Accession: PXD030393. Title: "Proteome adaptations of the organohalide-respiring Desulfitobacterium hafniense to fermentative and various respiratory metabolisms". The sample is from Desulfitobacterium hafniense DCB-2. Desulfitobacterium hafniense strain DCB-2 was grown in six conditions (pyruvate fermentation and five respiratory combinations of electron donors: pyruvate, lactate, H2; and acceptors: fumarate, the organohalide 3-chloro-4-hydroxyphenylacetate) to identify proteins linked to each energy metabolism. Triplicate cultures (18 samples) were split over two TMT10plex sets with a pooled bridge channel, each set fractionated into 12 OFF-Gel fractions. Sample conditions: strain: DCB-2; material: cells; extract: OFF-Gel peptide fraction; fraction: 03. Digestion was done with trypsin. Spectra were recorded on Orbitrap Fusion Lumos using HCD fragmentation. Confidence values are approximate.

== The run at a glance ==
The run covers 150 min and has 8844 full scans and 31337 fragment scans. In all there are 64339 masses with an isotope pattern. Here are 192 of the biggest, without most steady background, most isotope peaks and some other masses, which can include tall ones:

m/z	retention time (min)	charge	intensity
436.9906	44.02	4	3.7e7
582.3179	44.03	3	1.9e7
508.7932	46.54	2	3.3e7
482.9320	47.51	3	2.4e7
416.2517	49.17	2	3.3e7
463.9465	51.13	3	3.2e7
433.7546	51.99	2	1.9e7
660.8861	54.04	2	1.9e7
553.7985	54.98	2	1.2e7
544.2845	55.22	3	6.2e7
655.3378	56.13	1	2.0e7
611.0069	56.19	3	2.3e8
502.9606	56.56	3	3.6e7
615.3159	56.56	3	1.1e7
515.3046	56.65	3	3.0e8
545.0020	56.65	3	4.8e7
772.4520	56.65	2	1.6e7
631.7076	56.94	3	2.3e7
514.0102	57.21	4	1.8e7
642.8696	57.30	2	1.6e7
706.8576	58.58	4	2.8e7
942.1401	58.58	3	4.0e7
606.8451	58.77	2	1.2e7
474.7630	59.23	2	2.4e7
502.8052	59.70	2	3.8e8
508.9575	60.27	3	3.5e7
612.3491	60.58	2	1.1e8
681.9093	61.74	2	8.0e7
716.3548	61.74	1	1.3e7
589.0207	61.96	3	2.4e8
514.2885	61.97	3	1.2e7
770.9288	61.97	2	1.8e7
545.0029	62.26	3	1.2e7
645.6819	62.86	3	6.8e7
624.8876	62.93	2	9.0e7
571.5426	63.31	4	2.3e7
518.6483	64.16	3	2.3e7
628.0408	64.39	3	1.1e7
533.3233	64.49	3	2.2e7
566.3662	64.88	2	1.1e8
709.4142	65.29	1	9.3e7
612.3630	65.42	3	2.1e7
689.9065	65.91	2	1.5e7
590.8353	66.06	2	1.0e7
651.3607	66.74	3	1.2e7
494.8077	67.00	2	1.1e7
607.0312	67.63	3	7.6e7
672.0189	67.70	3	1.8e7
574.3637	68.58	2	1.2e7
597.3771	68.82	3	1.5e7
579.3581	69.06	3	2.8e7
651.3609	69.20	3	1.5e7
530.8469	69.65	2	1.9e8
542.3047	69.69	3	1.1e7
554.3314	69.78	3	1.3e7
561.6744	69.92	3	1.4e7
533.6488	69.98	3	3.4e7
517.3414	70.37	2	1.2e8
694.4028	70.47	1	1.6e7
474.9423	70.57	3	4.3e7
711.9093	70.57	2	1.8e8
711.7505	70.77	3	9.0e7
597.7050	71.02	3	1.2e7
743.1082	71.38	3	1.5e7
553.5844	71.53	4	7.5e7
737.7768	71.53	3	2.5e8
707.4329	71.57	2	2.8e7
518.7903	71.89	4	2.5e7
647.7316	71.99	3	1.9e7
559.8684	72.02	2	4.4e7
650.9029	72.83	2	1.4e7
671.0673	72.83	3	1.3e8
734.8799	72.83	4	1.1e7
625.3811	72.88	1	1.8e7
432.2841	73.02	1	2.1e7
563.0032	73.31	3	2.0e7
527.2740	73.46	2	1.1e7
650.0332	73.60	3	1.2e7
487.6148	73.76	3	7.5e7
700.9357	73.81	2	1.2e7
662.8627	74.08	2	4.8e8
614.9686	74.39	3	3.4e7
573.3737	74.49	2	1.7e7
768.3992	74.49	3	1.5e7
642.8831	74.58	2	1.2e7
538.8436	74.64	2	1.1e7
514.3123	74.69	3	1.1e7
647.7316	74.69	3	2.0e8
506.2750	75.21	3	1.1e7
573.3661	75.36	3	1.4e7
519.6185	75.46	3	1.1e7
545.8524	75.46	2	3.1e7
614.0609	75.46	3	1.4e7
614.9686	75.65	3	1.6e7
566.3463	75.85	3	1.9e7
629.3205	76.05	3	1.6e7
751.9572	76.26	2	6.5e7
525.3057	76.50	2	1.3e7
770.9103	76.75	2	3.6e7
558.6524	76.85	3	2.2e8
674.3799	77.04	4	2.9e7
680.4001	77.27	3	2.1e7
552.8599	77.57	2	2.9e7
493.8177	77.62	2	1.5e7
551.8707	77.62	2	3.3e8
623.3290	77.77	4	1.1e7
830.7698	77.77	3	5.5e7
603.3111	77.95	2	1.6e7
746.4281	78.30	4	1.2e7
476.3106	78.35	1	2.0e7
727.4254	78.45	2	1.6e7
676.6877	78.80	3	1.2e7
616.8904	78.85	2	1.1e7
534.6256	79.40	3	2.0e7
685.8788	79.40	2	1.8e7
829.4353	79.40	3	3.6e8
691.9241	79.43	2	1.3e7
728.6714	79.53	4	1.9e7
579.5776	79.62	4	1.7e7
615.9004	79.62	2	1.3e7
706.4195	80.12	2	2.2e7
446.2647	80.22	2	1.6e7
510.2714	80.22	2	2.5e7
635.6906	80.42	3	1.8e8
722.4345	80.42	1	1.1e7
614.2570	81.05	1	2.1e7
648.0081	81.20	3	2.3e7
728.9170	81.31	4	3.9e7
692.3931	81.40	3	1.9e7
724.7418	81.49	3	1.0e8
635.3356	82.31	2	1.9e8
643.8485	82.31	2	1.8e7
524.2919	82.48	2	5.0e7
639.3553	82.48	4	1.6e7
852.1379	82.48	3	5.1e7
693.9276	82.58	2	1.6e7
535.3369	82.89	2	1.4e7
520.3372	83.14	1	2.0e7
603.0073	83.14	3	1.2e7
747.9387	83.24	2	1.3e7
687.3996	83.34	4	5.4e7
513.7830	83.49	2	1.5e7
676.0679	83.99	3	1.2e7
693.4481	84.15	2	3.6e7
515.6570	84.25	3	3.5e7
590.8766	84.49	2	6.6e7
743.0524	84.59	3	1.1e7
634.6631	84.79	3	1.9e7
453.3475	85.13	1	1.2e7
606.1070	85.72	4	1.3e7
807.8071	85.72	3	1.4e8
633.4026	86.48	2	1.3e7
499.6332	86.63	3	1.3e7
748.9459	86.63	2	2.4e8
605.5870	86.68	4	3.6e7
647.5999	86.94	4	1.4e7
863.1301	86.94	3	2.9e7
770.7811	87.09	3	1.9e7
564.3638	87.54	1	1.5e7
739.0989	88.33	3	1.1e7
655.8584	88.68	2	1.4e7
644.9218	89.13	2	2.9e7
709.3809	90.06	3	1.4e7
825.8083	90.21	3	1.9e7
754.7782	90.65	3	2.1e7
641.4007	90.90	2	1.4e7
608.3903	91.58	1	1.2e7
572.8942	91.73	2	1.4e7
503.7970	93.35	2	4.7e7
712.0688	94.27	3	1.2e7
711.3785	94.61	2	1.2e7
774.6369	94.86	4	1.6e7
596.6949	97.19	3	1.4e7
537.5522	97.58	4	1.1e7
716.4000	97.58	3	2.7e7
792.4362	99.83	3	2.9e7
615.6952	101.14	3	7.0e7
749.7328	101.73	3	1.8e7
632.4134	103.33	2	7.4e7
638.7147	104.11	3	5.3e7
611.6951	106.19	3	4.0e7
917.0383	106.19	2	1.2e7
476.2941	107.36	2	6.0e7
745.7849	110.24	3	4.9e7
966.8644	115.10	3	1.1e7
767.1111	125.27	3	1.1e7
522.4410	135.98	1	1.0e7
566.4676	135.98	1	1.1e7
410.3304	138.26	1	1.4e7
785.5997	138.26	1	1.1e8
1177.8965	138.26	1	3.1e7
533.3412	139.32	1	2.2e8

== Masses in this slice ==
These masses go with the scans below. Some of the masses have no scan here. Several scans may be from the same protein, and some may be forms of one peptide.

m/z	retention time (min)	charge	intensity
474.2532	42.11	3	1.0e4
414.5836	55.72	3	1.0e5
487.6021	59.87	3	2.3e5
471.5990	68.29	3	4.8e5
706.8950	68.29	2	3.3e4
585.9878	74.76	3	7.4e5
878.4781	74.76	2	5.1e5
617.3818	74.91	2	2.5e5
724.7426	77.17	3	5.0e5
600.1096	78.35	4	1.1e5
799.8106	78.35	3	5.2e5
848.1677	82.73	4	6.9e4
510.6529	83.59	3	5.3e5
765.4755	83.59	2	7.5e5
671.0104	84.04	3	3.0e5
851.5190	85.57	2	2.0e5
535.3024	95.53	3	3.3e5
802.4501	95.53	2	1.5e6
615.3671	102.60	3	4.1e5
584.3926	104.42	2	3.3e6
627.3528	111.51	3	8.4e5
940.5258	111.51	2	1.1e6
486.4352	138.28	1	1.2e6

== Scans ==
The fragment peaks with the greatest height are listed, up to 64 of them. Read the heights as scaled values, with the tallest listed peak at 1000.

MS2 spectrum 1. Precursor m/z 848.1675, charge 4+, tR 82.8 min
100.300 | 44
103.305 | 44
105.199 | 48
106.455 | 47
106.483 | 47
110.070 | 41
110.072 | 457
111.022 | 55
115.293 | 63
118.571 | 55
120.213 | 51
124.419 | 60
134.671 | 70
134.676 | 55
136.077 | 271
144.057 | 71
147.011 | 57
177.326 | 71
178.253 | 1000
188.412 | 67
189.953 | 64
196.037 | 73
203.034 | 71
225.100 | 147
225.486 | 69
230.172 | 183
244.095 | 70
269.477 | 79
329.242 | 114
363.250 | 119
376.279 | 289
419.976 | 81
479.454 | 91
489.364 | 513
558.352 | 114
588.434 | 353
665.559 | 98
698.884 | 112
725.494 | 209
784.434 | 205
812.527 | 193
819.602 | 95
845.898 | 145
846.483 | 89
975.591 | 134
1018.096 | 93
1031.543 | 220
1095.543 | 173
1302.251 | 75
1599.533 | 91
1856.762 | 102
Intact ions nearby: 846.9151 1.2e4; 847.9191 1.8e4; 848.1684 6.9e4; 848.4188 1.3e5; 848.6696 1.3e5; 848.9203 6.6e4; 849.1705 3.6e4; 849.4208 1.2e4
Peptide: (tmt)-VAGTGM(ox)FADHVNEDM(ox)SAEGYAYSHVIK(tmt) [probable, 90%]
Explained peaks: y2 at 489.36 | imm H at 110.07 | y3 at 588.43 | y1 at 376.28 | imm Y at 136.08 | b9-CH4SO at 1031.54 | y4 at 725.49 | y5 at 812.53 | intact tag at 230.17 | b9 at 1095.54 | int SH at 225.10 | y6 at 975.59 | y4(2+) at 363.25 | b1 at 329.24 | b4 at 558.35 | int NE at 244.10

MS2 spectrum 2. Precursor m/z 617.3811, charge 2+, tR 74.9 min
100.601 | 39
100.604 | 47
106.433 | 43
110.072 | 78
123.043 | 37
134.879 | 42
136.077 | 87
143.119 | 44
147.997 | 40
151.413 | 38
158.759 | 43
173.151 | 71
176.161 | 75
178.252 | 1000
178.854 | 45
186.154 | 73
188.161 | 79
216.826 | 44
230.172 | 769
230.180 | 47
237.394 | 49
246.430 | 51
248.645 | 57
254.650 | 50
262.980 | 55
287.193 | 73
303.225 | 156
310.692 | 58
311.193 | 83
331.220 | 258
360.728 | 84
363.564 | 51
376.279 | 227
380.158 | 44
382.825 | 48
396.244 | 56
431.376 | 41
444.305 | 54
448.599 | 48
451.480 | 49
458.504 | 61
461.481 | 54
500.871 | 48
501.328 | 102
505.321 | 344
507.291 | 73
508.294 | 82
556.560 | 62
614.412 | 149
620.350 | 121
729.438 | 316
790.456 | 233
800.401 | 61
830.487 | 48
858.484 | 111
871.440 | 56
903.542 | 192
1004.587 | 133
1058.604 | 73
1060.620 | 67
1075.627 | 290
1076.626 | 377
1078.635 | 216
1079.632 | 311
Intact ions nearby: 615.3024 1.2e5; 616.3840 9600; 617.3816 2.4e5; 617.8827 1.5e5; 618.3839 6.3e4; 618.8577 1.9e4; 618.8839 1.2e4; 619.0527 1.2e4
Peptide: (tmt)-TLGIDEK(tmt) [secure, 98%]
Explained peaks: intact tag at 230.17 | y2 at 505.32 | b5 at 729.44 | b1 at 331.22 | y5 at 790.46 | y1 at 376.28 | y6 at 903.54 | a1 at 303.23 | b4 at 614.41 | y3 at 620.35 | b6 at 858.48 | b3 at 501.33 | b2 at 444.31 | a6 at 830.49

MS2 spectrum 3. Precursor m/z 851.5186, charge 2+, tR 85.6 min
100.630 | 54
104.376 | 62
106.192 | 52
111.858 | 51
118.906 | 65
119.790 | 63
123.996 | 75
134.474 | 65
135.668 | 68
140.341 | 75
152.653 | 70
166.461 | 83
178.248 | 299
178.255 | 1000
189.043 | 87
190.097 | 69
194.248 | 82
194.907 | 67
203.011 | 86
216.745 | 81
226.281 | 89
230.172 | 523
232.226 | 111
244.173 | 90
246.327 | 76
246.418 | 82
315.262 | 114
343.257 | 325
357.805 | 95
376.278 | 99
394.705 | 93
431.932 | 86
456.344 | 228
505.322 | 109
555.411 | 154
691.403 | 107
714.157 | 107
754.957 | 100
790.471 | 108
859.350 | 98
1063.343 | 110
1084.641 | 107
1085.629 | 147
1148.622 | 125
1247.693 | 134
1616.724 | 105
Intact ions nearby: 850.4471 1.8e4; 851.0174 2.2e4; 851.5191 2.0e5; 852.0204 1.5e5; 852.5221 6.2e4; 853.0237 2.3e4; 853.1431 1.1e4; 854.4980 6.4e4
Peptide: (tmt)-IIVQNSAELEK(tmt) [secure, 99%]
Explained peaks: intact tag at 230.17 | b1 at 343.26 | b2 at 456.34 | b3 at 555.41 | a1 at 315.26 | y2 at 505.32 | b8 at 1084.64 | y1 at 376.28

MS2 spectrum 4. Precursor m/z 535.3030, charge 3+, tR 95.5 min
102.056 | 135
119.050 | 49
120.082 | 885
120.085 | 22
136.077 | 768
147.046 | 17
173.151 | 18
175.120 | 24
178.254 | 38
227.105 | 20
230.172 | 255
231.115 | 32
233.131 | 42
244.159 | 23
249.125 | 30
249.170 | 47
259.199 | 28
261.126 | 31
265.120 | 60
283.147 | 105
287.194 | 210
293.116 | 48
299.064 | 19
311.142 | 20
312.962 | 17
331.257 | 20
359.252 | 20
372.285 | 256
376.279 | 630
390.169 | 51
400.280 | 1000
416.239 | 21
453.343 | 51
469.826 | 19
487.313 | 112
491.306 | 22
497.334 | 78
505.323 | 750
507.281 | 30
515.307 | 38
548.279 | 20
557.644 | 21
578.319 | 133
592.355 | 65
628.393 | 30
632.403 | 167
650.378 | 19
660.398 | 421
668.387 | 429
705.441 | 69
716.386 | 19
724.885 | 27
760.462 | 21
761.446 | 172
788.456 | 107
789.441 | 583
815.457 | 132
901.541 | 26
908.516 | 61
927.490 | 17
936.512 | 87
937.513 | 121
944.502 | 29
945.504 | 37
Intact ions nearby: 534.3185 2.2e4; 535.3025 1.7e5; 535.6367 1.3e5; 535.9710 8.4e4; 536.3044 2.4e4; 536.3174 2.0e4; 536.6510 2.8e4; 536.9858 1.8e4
Peptide: (tmt)-GLPYEFYEK(tmt) [secure, 99%]
Explained peaks: b2 at 400.28 | imm F at 120.08 | imm Y at 136.08 | y2 at 505.32 | y1 at 376.28 | b5 at 789.44 | y3 at 668.39 | b4 at 660.40 | a2 at 372.29 | intact tag at 230.17 | b1 at 287.19 | a5 at 761.45 | a4 at 632.40 | imm E at 102.06 | y4 at 815.46 | y2-H2O at 487.31 | int FY-CO at 283.15 | b6 at 936.51 | b3 at 497.33 | a6 at 908.52 | int YE-CO at 265.12 | int PYE at 390.17 | int YE at 293.12 | int PY-CO at 233.13 | int PY at 261.13 | y5 at 944.50 | a1 at 259.20 | y2-H2O(2+) at 244.16 | y1-NH3 at 359.25 | int FY at 311.14 | y3-H2O at 650.38

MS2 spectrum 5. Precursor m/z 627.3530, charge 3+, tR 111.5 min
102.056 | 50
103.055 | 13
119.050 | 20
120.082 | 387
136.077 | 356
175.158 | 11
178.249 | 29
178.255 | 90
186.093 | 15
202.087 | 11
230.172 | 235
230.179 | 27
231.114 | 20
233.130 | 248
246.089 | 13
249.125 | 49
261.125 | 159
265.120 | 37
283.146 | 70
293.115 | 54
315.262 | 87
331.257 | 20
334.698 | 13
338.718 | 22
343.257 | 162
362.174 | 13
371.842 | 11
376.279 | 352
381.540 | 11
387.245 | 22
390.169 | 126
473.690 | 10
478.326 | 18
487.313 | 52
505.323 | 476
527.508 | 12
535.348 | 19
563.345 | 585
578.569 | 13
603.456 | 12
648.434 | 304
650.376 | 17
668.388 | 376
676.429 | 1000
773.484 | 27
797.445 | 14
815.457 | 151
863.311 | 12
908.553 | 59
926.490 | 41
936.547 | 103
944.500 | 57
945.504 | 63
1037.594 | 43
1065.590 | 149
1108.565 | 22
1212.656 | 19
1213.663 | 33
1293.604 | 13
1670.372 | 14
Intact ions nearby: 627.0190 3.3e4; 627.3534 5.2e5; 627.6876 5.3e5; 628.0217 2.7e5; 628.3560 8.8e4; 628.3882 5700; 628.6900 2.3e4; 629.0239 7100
Against scan 4, the neutral mass is about 276.15 Da heavier. Shared peaks include that scan's y1, y2, y3, y4 and y5. Moved by the same mass: scan 4's b1 to 563.35 (b3 here), b2 to 676.43 (b4 here), b3 to 773.48 (b5 here), b4 to 936.55 (b6 here), b5 to 1065.59 (b7 here).
Peptide: (tmt)-LYGLPYEFYEK(tmt) [secure, 99%]
Explained peaks: b4 at 676.43 | b3 at 563.35 | y2 at 505.32 | imm F at 120.08 | y3 at 668.39 | imm Y at 136.08 | y1 at 376.28 | a4 at 648.43 | int PY-CO at 233.13 | intact tag at 230.17 | b1 at 343.26 | int PY at 261.13 | y4 at 815.46 | b7 at 1065.59 | int PYE at 390.17 | b6 at 936.55 | a1 at 315.26 | y5 iso1 at 945.50 | a6 at 908.55 | y5 at 944.50 | int YE at 293.12 | y2-H2O at 487.31 | imm E at 102.06 | a7 at 1037.59 | y5-H2O at 926.49 | int YE-CO at 265.12 | b5 at 773.48 | b8 at 1212.66 | a3 at 535.35 | a2 at 478.33 | y3-H2O at 650.38 | y4-H2O at 797.45 | y3(2+) at 334.70

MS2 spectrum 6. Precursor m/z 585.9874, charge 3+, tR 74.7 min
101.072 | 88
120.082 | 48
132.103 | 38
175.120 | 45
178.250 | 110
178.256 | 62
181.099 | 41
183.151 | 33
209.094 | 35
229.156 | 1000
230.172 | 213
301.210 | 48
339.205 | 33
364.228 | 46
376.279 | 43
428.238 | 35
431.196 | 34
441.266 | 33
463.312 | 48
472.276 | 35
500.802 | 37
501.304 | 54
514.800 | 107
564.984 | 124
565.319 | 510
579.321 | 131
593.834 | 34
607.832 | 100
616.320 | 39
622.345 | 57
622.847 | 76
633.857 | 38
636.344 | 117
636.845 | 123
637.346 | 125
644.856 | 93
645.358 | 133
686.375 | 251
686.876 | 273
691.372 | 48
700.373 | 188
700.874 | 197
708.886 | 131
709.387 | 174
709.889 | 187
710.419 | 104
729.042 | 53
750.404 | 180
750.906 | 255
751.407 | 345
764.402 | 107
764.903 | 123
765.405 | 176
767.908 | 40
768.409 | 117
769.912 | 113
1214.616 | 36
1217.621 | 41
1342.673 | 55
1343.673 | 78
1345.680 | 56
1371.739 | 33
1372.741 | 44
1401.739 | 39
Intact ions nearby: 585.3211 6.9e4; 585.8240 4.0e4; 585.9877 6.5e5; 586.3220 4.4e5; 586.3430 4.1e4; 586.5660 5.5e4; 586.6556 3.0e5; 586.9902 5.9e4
Peptide: (tmt)-AGGGVRPGFEGGQQPL [secure, 99%]
Explained peaks: y2 at 229.16 | intact tag at 230.17 | b13(2+) iso1 at 700.87 | b13(2+) at 700.37 | b14(2+) iso2 at 765.41 | b10(2+) at 579.32 | b12(2+) iso2 at 637.35 | b14(2+) iso1 at 764.90 | b12(2+) iso1 at 636.85 | b12(2+) at 636.34 | b9(2+) at 514.80 | b14(2+) at 764.40 | b6-NH3 at 710.42 | b11(2+) at 607.83 | imm Q at 101.07 | b1 at 301.21 | b13-H2O(2+) at 691.37 | imm F at 120.08 | b6(2+) at 364.23 | y1 at 132.10 | b4 at 472.28 | int PGFE at 431.20 | y3-H2O at 339.21 | b8(2+) at 441.27

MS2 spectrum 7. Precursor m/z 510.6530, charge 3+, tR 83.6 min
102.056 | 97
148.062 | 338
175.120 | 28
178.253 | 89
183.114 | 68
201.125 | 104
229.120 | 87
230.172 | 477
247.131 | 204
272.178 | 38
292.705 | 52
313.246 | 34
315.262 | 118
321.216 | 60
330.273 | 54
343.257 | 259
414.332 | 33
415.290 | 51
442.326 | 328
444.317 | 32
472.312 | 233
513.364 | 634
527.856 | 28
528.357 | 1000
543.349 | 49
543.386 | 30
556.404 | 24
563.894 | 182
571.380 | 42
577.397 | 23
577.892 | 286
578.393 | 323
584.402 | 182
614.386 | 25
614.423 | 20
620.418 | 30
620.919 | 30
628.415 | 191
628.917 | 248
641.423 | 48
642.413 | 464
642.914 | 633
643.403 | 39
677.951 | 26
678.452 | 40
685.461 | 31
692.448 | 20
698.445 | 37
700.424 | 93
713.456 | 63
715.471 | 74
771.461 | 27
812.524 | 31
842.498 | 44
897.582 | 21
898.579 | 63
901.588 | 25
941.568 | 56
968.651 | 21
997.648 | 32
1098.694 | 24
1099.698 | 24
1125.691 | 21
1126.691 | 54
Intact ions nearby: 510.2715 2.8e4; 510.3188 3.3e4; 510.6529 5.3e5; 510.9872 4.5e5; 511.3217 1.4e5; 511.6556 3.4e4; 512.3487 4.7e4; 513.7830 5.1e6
Peptide: (tmt)-IVAAGGK(tmt)VEVE [secure, 99%]
Explained peaks: b7(2+) at 528.36 | b3 at 513.36 | b9(2+) iso1 at 642.91 | intact tag at 230.17 | b9(2+) at 642.41 | y1 at 148.06 | b2 at 442.33 | b8(2+) iso1 at 578.39 | b8(2+) at 577.89 | b1 at 343.26 | int GGK(tmt) at 472.31 | y2 at 247.13 | b4 at 584.40 | a1 at 315.26 | imm E at 102.06 | y2-H2O at 229.12 | int GK(tmt) at 415.29 | int AGGK(tmt) at 543.35 | b5 at 641.42 | int GGK(tmt)V at 571.38 | int GK(tmt)VE at 643.40 | b6 at 698.45 | a2 at 414.33 | a4 at 556.40

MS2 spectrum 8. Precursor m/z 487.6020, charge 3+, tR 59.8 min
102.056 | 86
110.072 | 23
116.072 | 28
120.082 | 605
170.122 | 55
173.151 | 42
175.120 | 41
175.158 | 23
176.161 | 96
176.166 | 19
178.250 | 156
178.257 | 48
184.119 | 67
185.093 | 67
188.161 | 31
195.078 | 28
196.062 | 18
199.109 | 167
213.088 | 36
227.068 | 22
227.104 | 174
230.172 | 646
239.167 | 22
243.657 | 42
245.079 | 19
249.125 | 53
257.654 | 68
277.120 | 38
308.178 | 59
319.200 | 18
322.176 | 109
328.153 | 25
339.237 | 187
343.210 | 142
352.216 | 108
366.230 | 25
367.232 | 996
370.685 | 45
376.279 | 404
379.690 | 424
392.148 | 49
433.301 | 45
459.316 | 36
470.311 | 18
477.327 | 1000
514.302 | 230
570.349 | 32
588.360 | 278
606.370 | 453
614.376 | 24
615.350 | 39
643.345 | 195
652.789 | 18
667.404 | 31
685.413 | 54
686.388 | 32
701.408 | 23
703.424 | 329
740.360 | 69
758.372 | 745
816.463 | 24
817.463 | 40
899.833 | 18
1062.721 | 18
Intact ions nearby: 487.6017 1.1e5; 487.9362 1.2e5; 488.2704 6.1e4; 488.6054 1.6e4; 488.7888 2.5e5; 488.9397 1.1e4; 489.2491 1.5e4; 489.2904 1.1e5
Peptide: (tmt)-HFEDPETK(tmt) [secure, 99%]
Explained peaks: y2 at 477.33 | b1 at 367.23 | b4 at 758.37 | intact tag at 230.17 | imm F at 120.08 | y3 at 606.37 | b4(2+) at 379.69 | y1 at 376.28 | y4 at 703.42 | y3-H2O at 588.36 | b2 at 514.30 | b3 at 643.35 | a1 at 339.24 | int PE at 227.10 | int PE-CO at 199.11 | y4-H2O(2+) at 343.21 | b3(2+) at 322.18 | y4(2+) at 352.22 | imm E at 102.06 | b4-H2O at 740.36 | b2(2+) at 257.65 | int DP-CO at 185.09 | b1(2+) at 184.12 | y4-H2O at 685.41 | int FE-CO at 249.13 | int FED at 392.15 | b4-H2O(2+) at 370.69 | a3 at 615.35 | int FE at 277.12 | y2-H2O at 459.32 | int DP at 213.09 | int PET at 328.15 | imm H at 110.07 | int ED-H2O at 227.07 | y2(2+) at 239.17 | int ED at 245.08

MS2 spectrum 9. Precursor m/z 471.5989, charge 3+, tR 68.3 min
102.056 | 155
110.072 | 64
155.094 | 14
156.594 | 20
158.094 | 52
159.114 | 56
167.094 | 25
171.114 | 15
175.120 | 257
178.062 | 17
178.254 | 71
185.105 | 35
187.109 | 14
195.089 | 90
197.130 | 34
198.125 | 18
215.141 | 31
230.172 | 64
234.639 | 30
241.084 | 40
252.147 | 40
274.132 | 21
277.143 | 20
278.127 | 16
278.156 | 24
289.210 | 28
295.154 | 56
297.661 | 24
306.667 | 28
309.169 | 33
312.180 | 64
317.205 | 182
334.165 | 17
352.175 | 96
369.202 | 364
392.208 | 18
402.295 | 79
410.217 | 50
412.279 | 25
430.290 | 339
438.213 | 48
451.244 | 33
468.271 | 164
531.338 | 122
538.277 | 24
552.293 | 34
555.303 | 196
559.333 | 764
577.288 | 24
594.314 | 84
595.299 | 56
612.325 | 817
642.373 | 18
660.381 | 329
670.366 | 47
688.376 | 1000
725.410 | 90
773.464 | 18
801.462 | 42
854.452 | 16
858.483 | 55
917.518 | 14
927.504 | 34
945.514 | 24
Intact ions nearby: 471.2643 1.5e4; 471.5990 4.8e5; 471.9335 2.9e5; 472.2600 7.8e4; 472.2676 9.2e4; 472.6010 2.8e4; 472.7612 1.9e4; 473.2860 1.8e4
Peptide: (tmt)-SLEEIGSVGHR [secure, 99%]
Explained peaks: b4 at 688.38 | y6 at 612.33 | b3 at 559.33 | y3 at 369.20 | b2 at 430.29 | a4 at 660.38 | y1 at 175.12 | y5 at 555.30 | b1 at 317.21 | y4 at 468.27 | imm E at 102.06 | a3 at 531.34 | y3-NH3 at 352.18 | int GH at 195.09 | y7 at 725.41 | y6-H2O at 594.31 | a2 at 402.30 | intact tag at 230.17 | y2 at 312.18 | imm H at 110.07 | int SV-CO at 159.11 | y2-NH3 at 295.15 | y6-NH3 at 595.30 | b6 at 858.48 | y1-NH3 at 158.09 | b4-H2O at 670.37 | b5 at 801.46 | y3(2+) at 185.11 | b7-H2O at 927.50 | y4-NH3 at 451.24 | y4(2+) at 234.64 | a1 at 289.21 | y6(2+) at 306.67 | b2-H2O at 412.28 | int GH-CO at 167.09 | b7 at 945.51 | y5-NH3 at 538.28 | y5(2+) at 278.16 | y6-H2O(2+) at 297.66 | y2(2+) at 156.59 | a5 at 773.46 | y8 at 854.45 | int IG at 171.11 | int SV at 187.11 | a7 at 917.52

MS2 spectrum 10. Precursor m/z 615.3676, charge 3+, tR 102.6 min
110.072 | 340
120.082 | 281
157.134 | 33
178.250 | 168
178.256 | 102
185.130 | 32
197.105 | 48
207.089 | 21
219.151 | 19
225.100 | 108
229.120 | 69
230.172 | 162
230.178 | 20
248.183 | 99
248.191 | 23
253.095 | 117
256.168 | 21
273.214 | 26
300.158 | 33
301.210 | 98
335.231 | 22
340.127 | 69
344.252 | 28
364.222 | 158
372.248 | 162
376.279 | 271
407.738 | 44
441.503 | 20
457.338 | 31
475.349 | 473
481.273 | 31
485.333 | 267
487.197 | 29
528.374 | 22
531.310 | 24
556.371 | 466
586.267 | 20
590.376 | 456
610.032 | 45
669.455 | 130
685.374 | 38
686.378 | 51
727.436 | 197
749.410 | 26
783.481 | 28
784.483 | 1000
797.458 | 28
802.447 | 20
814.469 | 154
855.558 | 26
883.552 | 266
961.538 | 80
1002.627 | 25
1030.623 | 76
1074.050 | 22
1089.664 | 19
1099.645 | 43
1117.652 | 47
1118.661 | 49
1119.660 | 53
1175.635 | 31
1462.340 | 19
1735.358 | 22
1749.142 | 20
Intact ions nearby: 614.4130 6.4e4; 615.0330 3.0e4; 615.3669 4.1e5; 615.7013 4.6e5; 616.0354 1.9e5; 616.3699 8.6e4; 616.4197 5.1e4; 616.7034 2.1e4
Peptide: (tmt)-AALALDVFSHDVK(tmt) [secure, 99%]
Explained peaks: b6 at 784.48 | y2 at 475.35 | b4 at 556.37 | y3 at 590.38 | imm H at 110.07 | imm F at 120.08 | y1 at 376.28 | b3 at 485.33 | b7 at 883.55 | y4 at 727.44 | intact tag at 230.17 | b2 at 372.25 | y4(2+) at 364.22 | y5 at 814.47 | b5 at 669.46 | int HD at 253.10 | int SH at 225.10 | b1 at 301.21 | y6 at 961.54 | b8 at 1030.62 | int LD at 229.12 | int SHD at 340.13 | b9 iso2 at 1119.66 | b9 iso1 at 1118.66 | int SH-CO at 197.11 | b9 at 1117.65 | y5(2+) at 407.74 | b9-H2O at 1099.65 | b11(2+) at 685.37 | int ALD at 300.16 | int AL-CO at 157.13 | int AL at 185.13 | a3 at 457.34 | y8 at 1175.64 | y6(2+) at 481.27 | int FSHD at 487.20 | a2 at 344.25 | a1 at 273.21 | a7 at 855.56 | a8 at 1002.63 | a4 at 528.37 | int ALA at 256.17 | int SH-H2O at 207.09 | a9 at 1089.66

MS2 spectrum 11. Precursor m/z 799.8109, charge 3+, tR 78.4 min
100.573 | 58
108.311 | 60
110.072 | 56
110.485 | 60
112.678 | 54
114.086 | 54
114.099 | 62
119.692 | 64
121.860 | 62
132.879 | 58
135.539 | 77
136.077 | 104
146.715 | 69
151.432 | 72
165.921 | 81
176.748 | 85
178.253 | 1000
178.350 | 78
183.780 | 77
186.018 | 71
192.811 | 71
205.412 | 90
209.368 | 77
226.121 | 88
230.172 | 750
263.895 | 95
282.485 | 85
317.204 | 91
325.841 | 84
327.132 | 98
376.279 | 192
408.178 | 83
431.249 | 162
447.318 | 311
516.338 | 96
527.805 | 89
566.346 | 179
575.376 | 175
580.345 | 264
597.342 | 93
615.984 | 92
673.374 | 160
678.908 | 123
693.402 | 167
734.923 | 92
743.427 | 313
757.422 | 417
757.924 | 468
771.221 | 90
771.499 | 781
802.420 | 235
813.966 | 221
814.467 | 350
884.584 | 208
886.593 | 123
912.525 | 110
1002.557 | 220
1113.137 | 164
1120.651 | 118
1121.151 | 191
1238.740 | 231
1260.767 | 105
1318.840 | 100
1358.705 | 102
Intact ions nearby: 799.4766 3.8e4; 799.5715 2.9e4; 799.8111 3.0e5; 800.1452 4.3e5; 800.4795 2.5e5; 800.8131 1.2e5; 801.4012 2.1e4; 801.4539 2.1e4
Peptide: (tmt)-SNLEEK(tmt)PQELPVQAK(tmt) [secure, 99%]
Explained peaks: y5 at 771.50 | intact tag at 230.17 | b9(2+) iso1 at 757.92 | b9(2+) at 757.42 | b10(2+) iso1 at 814.47 | y2 at 447.32 | b6(2+) at 580.35 | b5 at 802.42 | y9 at 1238.74 | b10(2+) at 813.97 | y6 at 884.58 | y1 at 376.28 | y3 at 575.38 | b2 at 431.25 | b4 at 673.37 | a3 at 516.34 | b1 at 317.20

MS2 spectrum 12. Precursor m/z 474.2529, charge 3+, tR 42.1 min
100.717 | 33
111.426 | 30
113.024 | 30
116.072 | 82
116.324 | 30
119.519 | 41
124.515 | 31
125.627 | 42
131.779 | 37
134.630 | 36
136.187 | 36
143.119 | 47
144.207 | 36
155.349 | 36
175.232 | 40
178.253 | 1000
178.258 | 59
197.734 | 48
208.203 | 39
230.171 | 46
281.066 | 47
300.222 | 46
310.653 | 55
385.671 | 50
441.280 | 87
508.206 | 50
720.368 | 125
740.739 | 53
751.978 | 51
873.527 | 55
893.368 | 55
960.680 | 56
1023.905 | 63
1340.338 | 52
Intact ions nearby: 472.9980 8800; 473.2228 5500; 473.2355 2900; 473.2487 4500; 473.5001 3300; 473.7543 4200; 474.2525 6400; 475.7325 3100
Peptide: no reliable match

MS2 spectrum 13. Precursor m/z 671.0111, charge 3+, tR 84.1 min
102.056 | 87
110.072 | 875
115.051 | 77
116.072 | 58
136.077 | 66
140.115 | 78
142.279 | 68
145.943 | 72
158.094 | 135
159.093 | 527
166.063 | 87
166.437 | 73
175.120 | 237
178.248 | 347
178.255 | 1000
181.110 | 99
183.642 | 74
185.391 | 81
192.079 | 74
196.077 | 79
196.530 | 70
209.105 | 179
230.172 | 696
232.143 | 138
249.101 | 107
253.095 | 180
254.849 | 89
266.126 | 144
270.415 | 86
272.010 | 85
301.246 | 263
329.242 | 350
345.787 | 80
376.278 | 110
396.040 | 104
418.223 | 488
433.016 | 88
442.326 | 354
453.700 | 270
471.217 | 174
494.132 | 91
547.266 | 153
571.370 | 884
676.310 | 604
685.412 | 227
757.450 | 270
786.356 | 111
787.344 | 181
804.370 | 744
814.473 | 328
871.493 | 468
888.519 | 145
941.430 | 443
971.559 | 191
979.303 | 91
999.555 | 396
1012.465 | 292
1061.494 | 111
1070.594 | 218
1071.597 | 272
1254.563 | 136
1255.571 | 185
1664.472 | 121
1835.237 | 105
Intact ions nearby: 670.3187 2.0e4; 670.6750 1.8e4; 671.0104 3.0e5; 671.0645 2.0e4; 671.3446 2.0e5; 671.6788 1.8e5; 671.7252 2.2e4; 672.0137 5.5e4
Peptide: (tmt)-VLEWGGQAHQEEWGR [secure, 99%]
Explained peaks: b3 at 571.37 | imm H at 110.07 | y6 at 804.37 | intact tag at 230.17 | y5 at 676.31 | imm W at 159.09 | y3 at 418.22 | b6 at 871.49 | y7 at 941.43 | b7 at 999.56 | b2 at 442.33 | b1 at 329.24 | b5 at 814.47 | y8 at 1012.47 | b8 iso1 at 1071.60 | b4 at 757.45 | a1 at 301.25 | y1 at 175.12 | b8 at 1070.59 | a7 at 971.56 | y11 iso1 at 1255.57 | y6-NH3 at 787.34 | int AH at 209.11 | y7(2+) at 471.22 | y4 at 547.27 | int HQ at 266.13 | y2 at 232.14 | y11 at 1254.56 | y1-NH3 at 158.09 | y6-H2O at 786.36 | int AH-CO at 181.11 | imm E at 102.06 | int GG at 115.05

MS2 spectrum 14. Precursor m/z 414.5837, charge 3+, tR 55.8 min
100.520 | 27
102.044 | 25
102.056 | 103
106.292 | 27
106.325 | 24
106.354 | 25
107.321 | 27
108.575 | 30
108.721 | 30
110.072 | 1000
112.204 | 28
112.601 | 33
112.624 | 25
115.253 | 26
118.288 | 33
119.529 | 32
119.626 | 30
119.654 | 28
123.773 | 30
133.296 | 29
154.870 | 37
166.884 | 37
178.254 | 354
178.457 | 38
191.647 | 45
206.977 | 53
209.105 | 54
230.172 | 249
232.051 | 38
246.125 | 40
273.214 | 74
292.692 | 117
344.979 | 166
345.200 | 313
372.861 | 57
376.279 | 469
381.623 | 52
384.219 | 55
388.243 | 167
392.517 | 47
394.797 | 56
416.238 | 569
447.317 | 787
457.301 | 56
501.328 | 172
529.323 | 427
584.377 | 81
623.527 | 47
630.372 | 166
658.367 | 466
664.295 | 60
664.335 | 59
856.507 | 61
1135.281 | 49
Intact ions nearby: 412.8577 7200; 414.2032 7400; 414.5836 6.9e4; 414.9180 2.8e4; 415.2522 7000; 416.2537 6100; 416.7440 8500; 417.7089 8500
Peptide: (tmt)-DALEHAK(tmt) [probable, 95%]
Explained peaks: imm H at 110.07 | y2 at 447.32 | b2 at 416.24 | y1 at 376.28 | b4 at 658.37 | b3 at 529.32 | b1 at 345.20 | intact tag at 230.17 | a3 at 501.33 | a2 at 388.24 | a4 at 630.37 | y3(2+) at 292.69 | imm E at 102.06 | y3 at 584.38 | int HA at 209.11

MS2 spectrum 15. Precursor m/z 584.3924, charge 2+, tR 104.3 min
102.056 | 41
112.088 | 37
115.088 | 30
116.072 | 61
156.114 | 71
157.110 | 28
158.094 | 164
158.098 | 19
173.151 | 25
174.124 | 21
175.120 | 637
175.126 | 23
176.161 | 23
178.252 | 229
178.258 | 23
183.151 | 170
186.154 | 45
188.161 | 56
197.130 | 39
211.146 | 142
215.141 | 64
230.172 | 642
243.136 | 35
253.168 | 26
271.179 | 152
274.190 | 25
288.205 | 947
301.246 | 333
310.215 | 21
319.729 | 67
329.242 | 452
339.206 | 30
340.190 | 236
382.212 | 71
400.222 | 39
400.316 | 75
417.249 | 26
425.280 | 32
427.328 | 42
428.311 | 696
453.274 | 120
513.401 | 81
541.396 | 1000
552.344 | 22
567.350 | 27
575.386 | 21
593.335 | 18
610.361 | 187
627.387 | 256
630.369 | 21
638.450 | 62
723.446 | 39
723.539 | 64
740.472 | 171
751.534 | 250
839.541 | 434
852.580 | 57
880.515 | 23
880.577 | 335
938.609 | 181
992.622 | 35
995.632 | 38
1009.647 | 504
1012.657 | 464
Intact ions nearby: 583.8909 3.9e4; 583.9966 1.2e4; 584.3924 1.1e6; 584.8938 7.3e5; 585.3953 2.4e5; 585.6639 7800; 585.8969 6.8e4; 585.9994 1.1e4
Peptide: (tmt)-VVLPIELR [secure, 99%]
Explained peaks: b3 at 541.40 | y2 at 288.21 | b2 at 428.31 | intact tag at 230.17 | y1 at 175.12 | b1 at 329.24 | y7 at 839.54 | b6 at 880.58 | a1 at 301.25 | y5 at 627.39 | b5 at 751.53 | int PIE at 340.19 | y5-NH3 at 610.36 | y6 at 740.47 | int LP-CO at 183.15 | y1-NH3 at 158.09 | y2-NH3 at 271.18 | int LP at 211.15 | int LPIE at 453.27 | a3 at 513.40 | a2 at 400.32 | a5 at 723.54 | int IE-CO at 215.14 | b4 at 638.45 | a6 at 852.58 | imm E at 102.06 | y6-NH3 at 723.45 | y3-NH3 at 400.22 | imm R-NH3 at 112.09 | int IE at 243.14 | y1-H2O at 157.11 | y3 at 417.25 | prec-H2O(2+) at 575.39 | int VLP at 310.22

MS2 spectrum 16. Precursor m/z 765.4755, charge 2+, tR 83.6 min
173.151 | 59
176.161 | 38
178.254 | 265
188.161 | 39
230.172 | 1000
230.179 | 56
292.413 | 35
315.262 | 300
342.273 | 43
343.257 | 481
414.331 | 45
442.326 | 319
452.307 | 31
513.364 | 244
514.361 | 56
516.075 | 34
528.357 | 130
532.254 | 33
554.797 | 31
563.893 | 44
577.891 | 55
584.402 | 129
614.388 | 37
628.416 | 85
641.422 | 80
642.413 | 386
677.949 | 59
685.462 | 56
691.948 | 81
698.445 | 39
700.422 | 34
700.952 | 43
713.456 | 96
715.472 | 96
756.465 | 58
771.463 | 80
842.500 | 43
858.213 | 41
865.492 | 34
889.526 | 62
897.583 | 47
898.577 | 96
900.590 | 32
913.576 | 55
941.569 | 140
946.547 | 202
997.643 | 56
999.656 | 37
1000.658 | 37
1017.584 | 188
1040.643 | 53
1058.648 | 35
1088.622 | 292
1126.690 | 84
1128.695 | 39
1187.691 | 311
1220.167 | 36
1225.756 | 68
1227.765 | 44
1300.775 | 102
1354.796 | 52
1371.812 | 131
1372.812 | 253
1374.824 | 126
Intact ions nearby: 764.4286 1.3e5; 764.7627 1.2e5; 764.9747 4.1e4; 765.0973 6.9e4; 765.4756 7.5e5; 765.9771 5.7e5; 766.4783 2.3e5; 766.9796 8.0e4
The same neutral mass as scan 7, at another charge and at about the same time. Shared peaks include that scan's b2, b3, b4, b5, b6, b7(2+), b8(2+) and b9(2+).
Peptide: (tmt)-IVAAGGK(tmt)VEVE [secure, 99%]
Explained peaks: intact tag at 230.17 | b1 at 343.26 | b9(2+) at 642.41 | b2 at 442.33 | y10 at 1187.69 | a1 at 315.26 | y9 at 1088.62 | b3 at 513.36 | y7 at 946.55 | y8 at 1017.58 | b7(2+) at 528.36 | b4 at 584.40 | b10(2+) at 691.95 | b5 at 641.42 | y6 at 889.53 | prec-H2O(2+) at 756.47 | int GK(tmt)V at 514.36 | b8(2+) at 577.89 | a2 at 414.33 | b6 at 698.45

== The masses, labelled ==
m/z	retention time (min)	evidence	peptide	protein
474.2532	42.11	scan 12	unlabelled	-
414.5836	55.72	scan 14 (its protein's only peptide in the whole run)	(tmt)-DALEHAK(tmt)	DUF3786 domain-containing protein (B8FV80) (rests on one peptide)
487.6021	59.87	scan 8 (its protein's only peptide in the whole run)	(tmt)-HFEDPETK(tmt)	Transposase IS116/IS110/IS902 family protein (B8FRH0) (rests on one peptide)
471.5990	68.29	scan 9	(tmt)-SLEEIGSVGHR	ackA
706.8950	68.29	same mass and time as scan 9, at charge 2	(tmt)-SLEEIGSVGHR	ackA
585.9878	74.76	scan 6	(tmt)-AGGGVRPGFEGGQQPL	rplO
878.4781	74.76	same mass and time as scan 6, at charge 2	(tmt)-AGGGVRPGFEGGQQPL	rplO
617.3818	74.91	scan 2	(tmt)-TLGIDEK(tmt)	Transcriptional regulator, AbrB family (B8FY29)
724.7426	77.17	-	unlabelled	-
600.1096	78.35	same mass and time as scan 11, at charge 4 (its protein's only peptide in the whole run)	(tmt)-SNLEEK(tmt)PQELPVQAK(tmt)	DNA topoisomerase (B8G1K2) (rests on one peptide)
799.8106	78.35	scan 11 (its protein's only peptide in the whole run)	(tmt)-SNLEEK(tmt)PQELPVQAK(tmt)	DNA topoisomerase (B8G1K2) (rests on one peptide)
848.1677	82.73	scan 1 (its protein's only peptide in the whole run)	(tmt)-VAGTGM(ox)FADHVNEDM(ox)SAEGYAYSHVIK(tmt)	Sigma54 specific transcriptional regulator, Fis family (B8FYR4) (rests on one peptide)
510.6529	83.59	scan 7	(tmt)-IVAAGGK(tmt)VEVE	rplO
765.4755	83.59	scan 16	(tmt)-IVAAGGK(tmt)VEVE	rplO
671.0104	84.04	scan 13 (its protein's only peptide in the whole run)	(tmt)-VLEWGGQAHQEEWGR	a variant or close relative of aroE (rests on one peptide)
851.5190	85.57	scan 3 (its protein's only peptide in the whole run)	(tmt)-IIVQNSAELEK(tmt)	TPM domain-containing protein (B8FX52) (rests on one peptide)
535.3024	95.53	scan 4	(tmt)-GLPYEFYEK(tmt)	ackA
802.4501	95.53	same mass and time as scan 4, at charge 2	(tmt)-GLPYEFYEK(tmt)	ackA
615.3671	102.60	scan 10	(tmt)-AALALDVFSHDVK(tmt)	ackA
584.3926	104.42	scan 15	(tmt)-VVLPIELR	Transcriptional regulator, AbrB family (B8FY29)
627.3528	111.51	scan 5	(tmt)-LYGLPYEFYEK(tmt)	ackA
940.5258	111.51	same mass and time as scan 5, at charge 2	(tmt)-LYGLPYEFYEK(tmt)	ackA
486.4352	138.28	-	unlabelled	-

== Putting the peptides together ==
- Scans 2 and 15: 2 peptides of Transcriptional regulator, AbrB family (Dhaf_0065, B8FY29). These scans cover residues 16-23 and 25-31 of its 89 residues.
- Scans 4, 5, 9 and 10: 4 peptides of Acetate kinase (ackA, B8FRT2). These scans cover residues 81-91, 161-171 and 298-310 of its 399 residues.
- Scans 6, 7 and 16: 2 peptides of Large ribosomal subunit protein uL15 (rplO, B8G1Y5). These scans cover residues 42-57 and 137-147 of its 147 residues.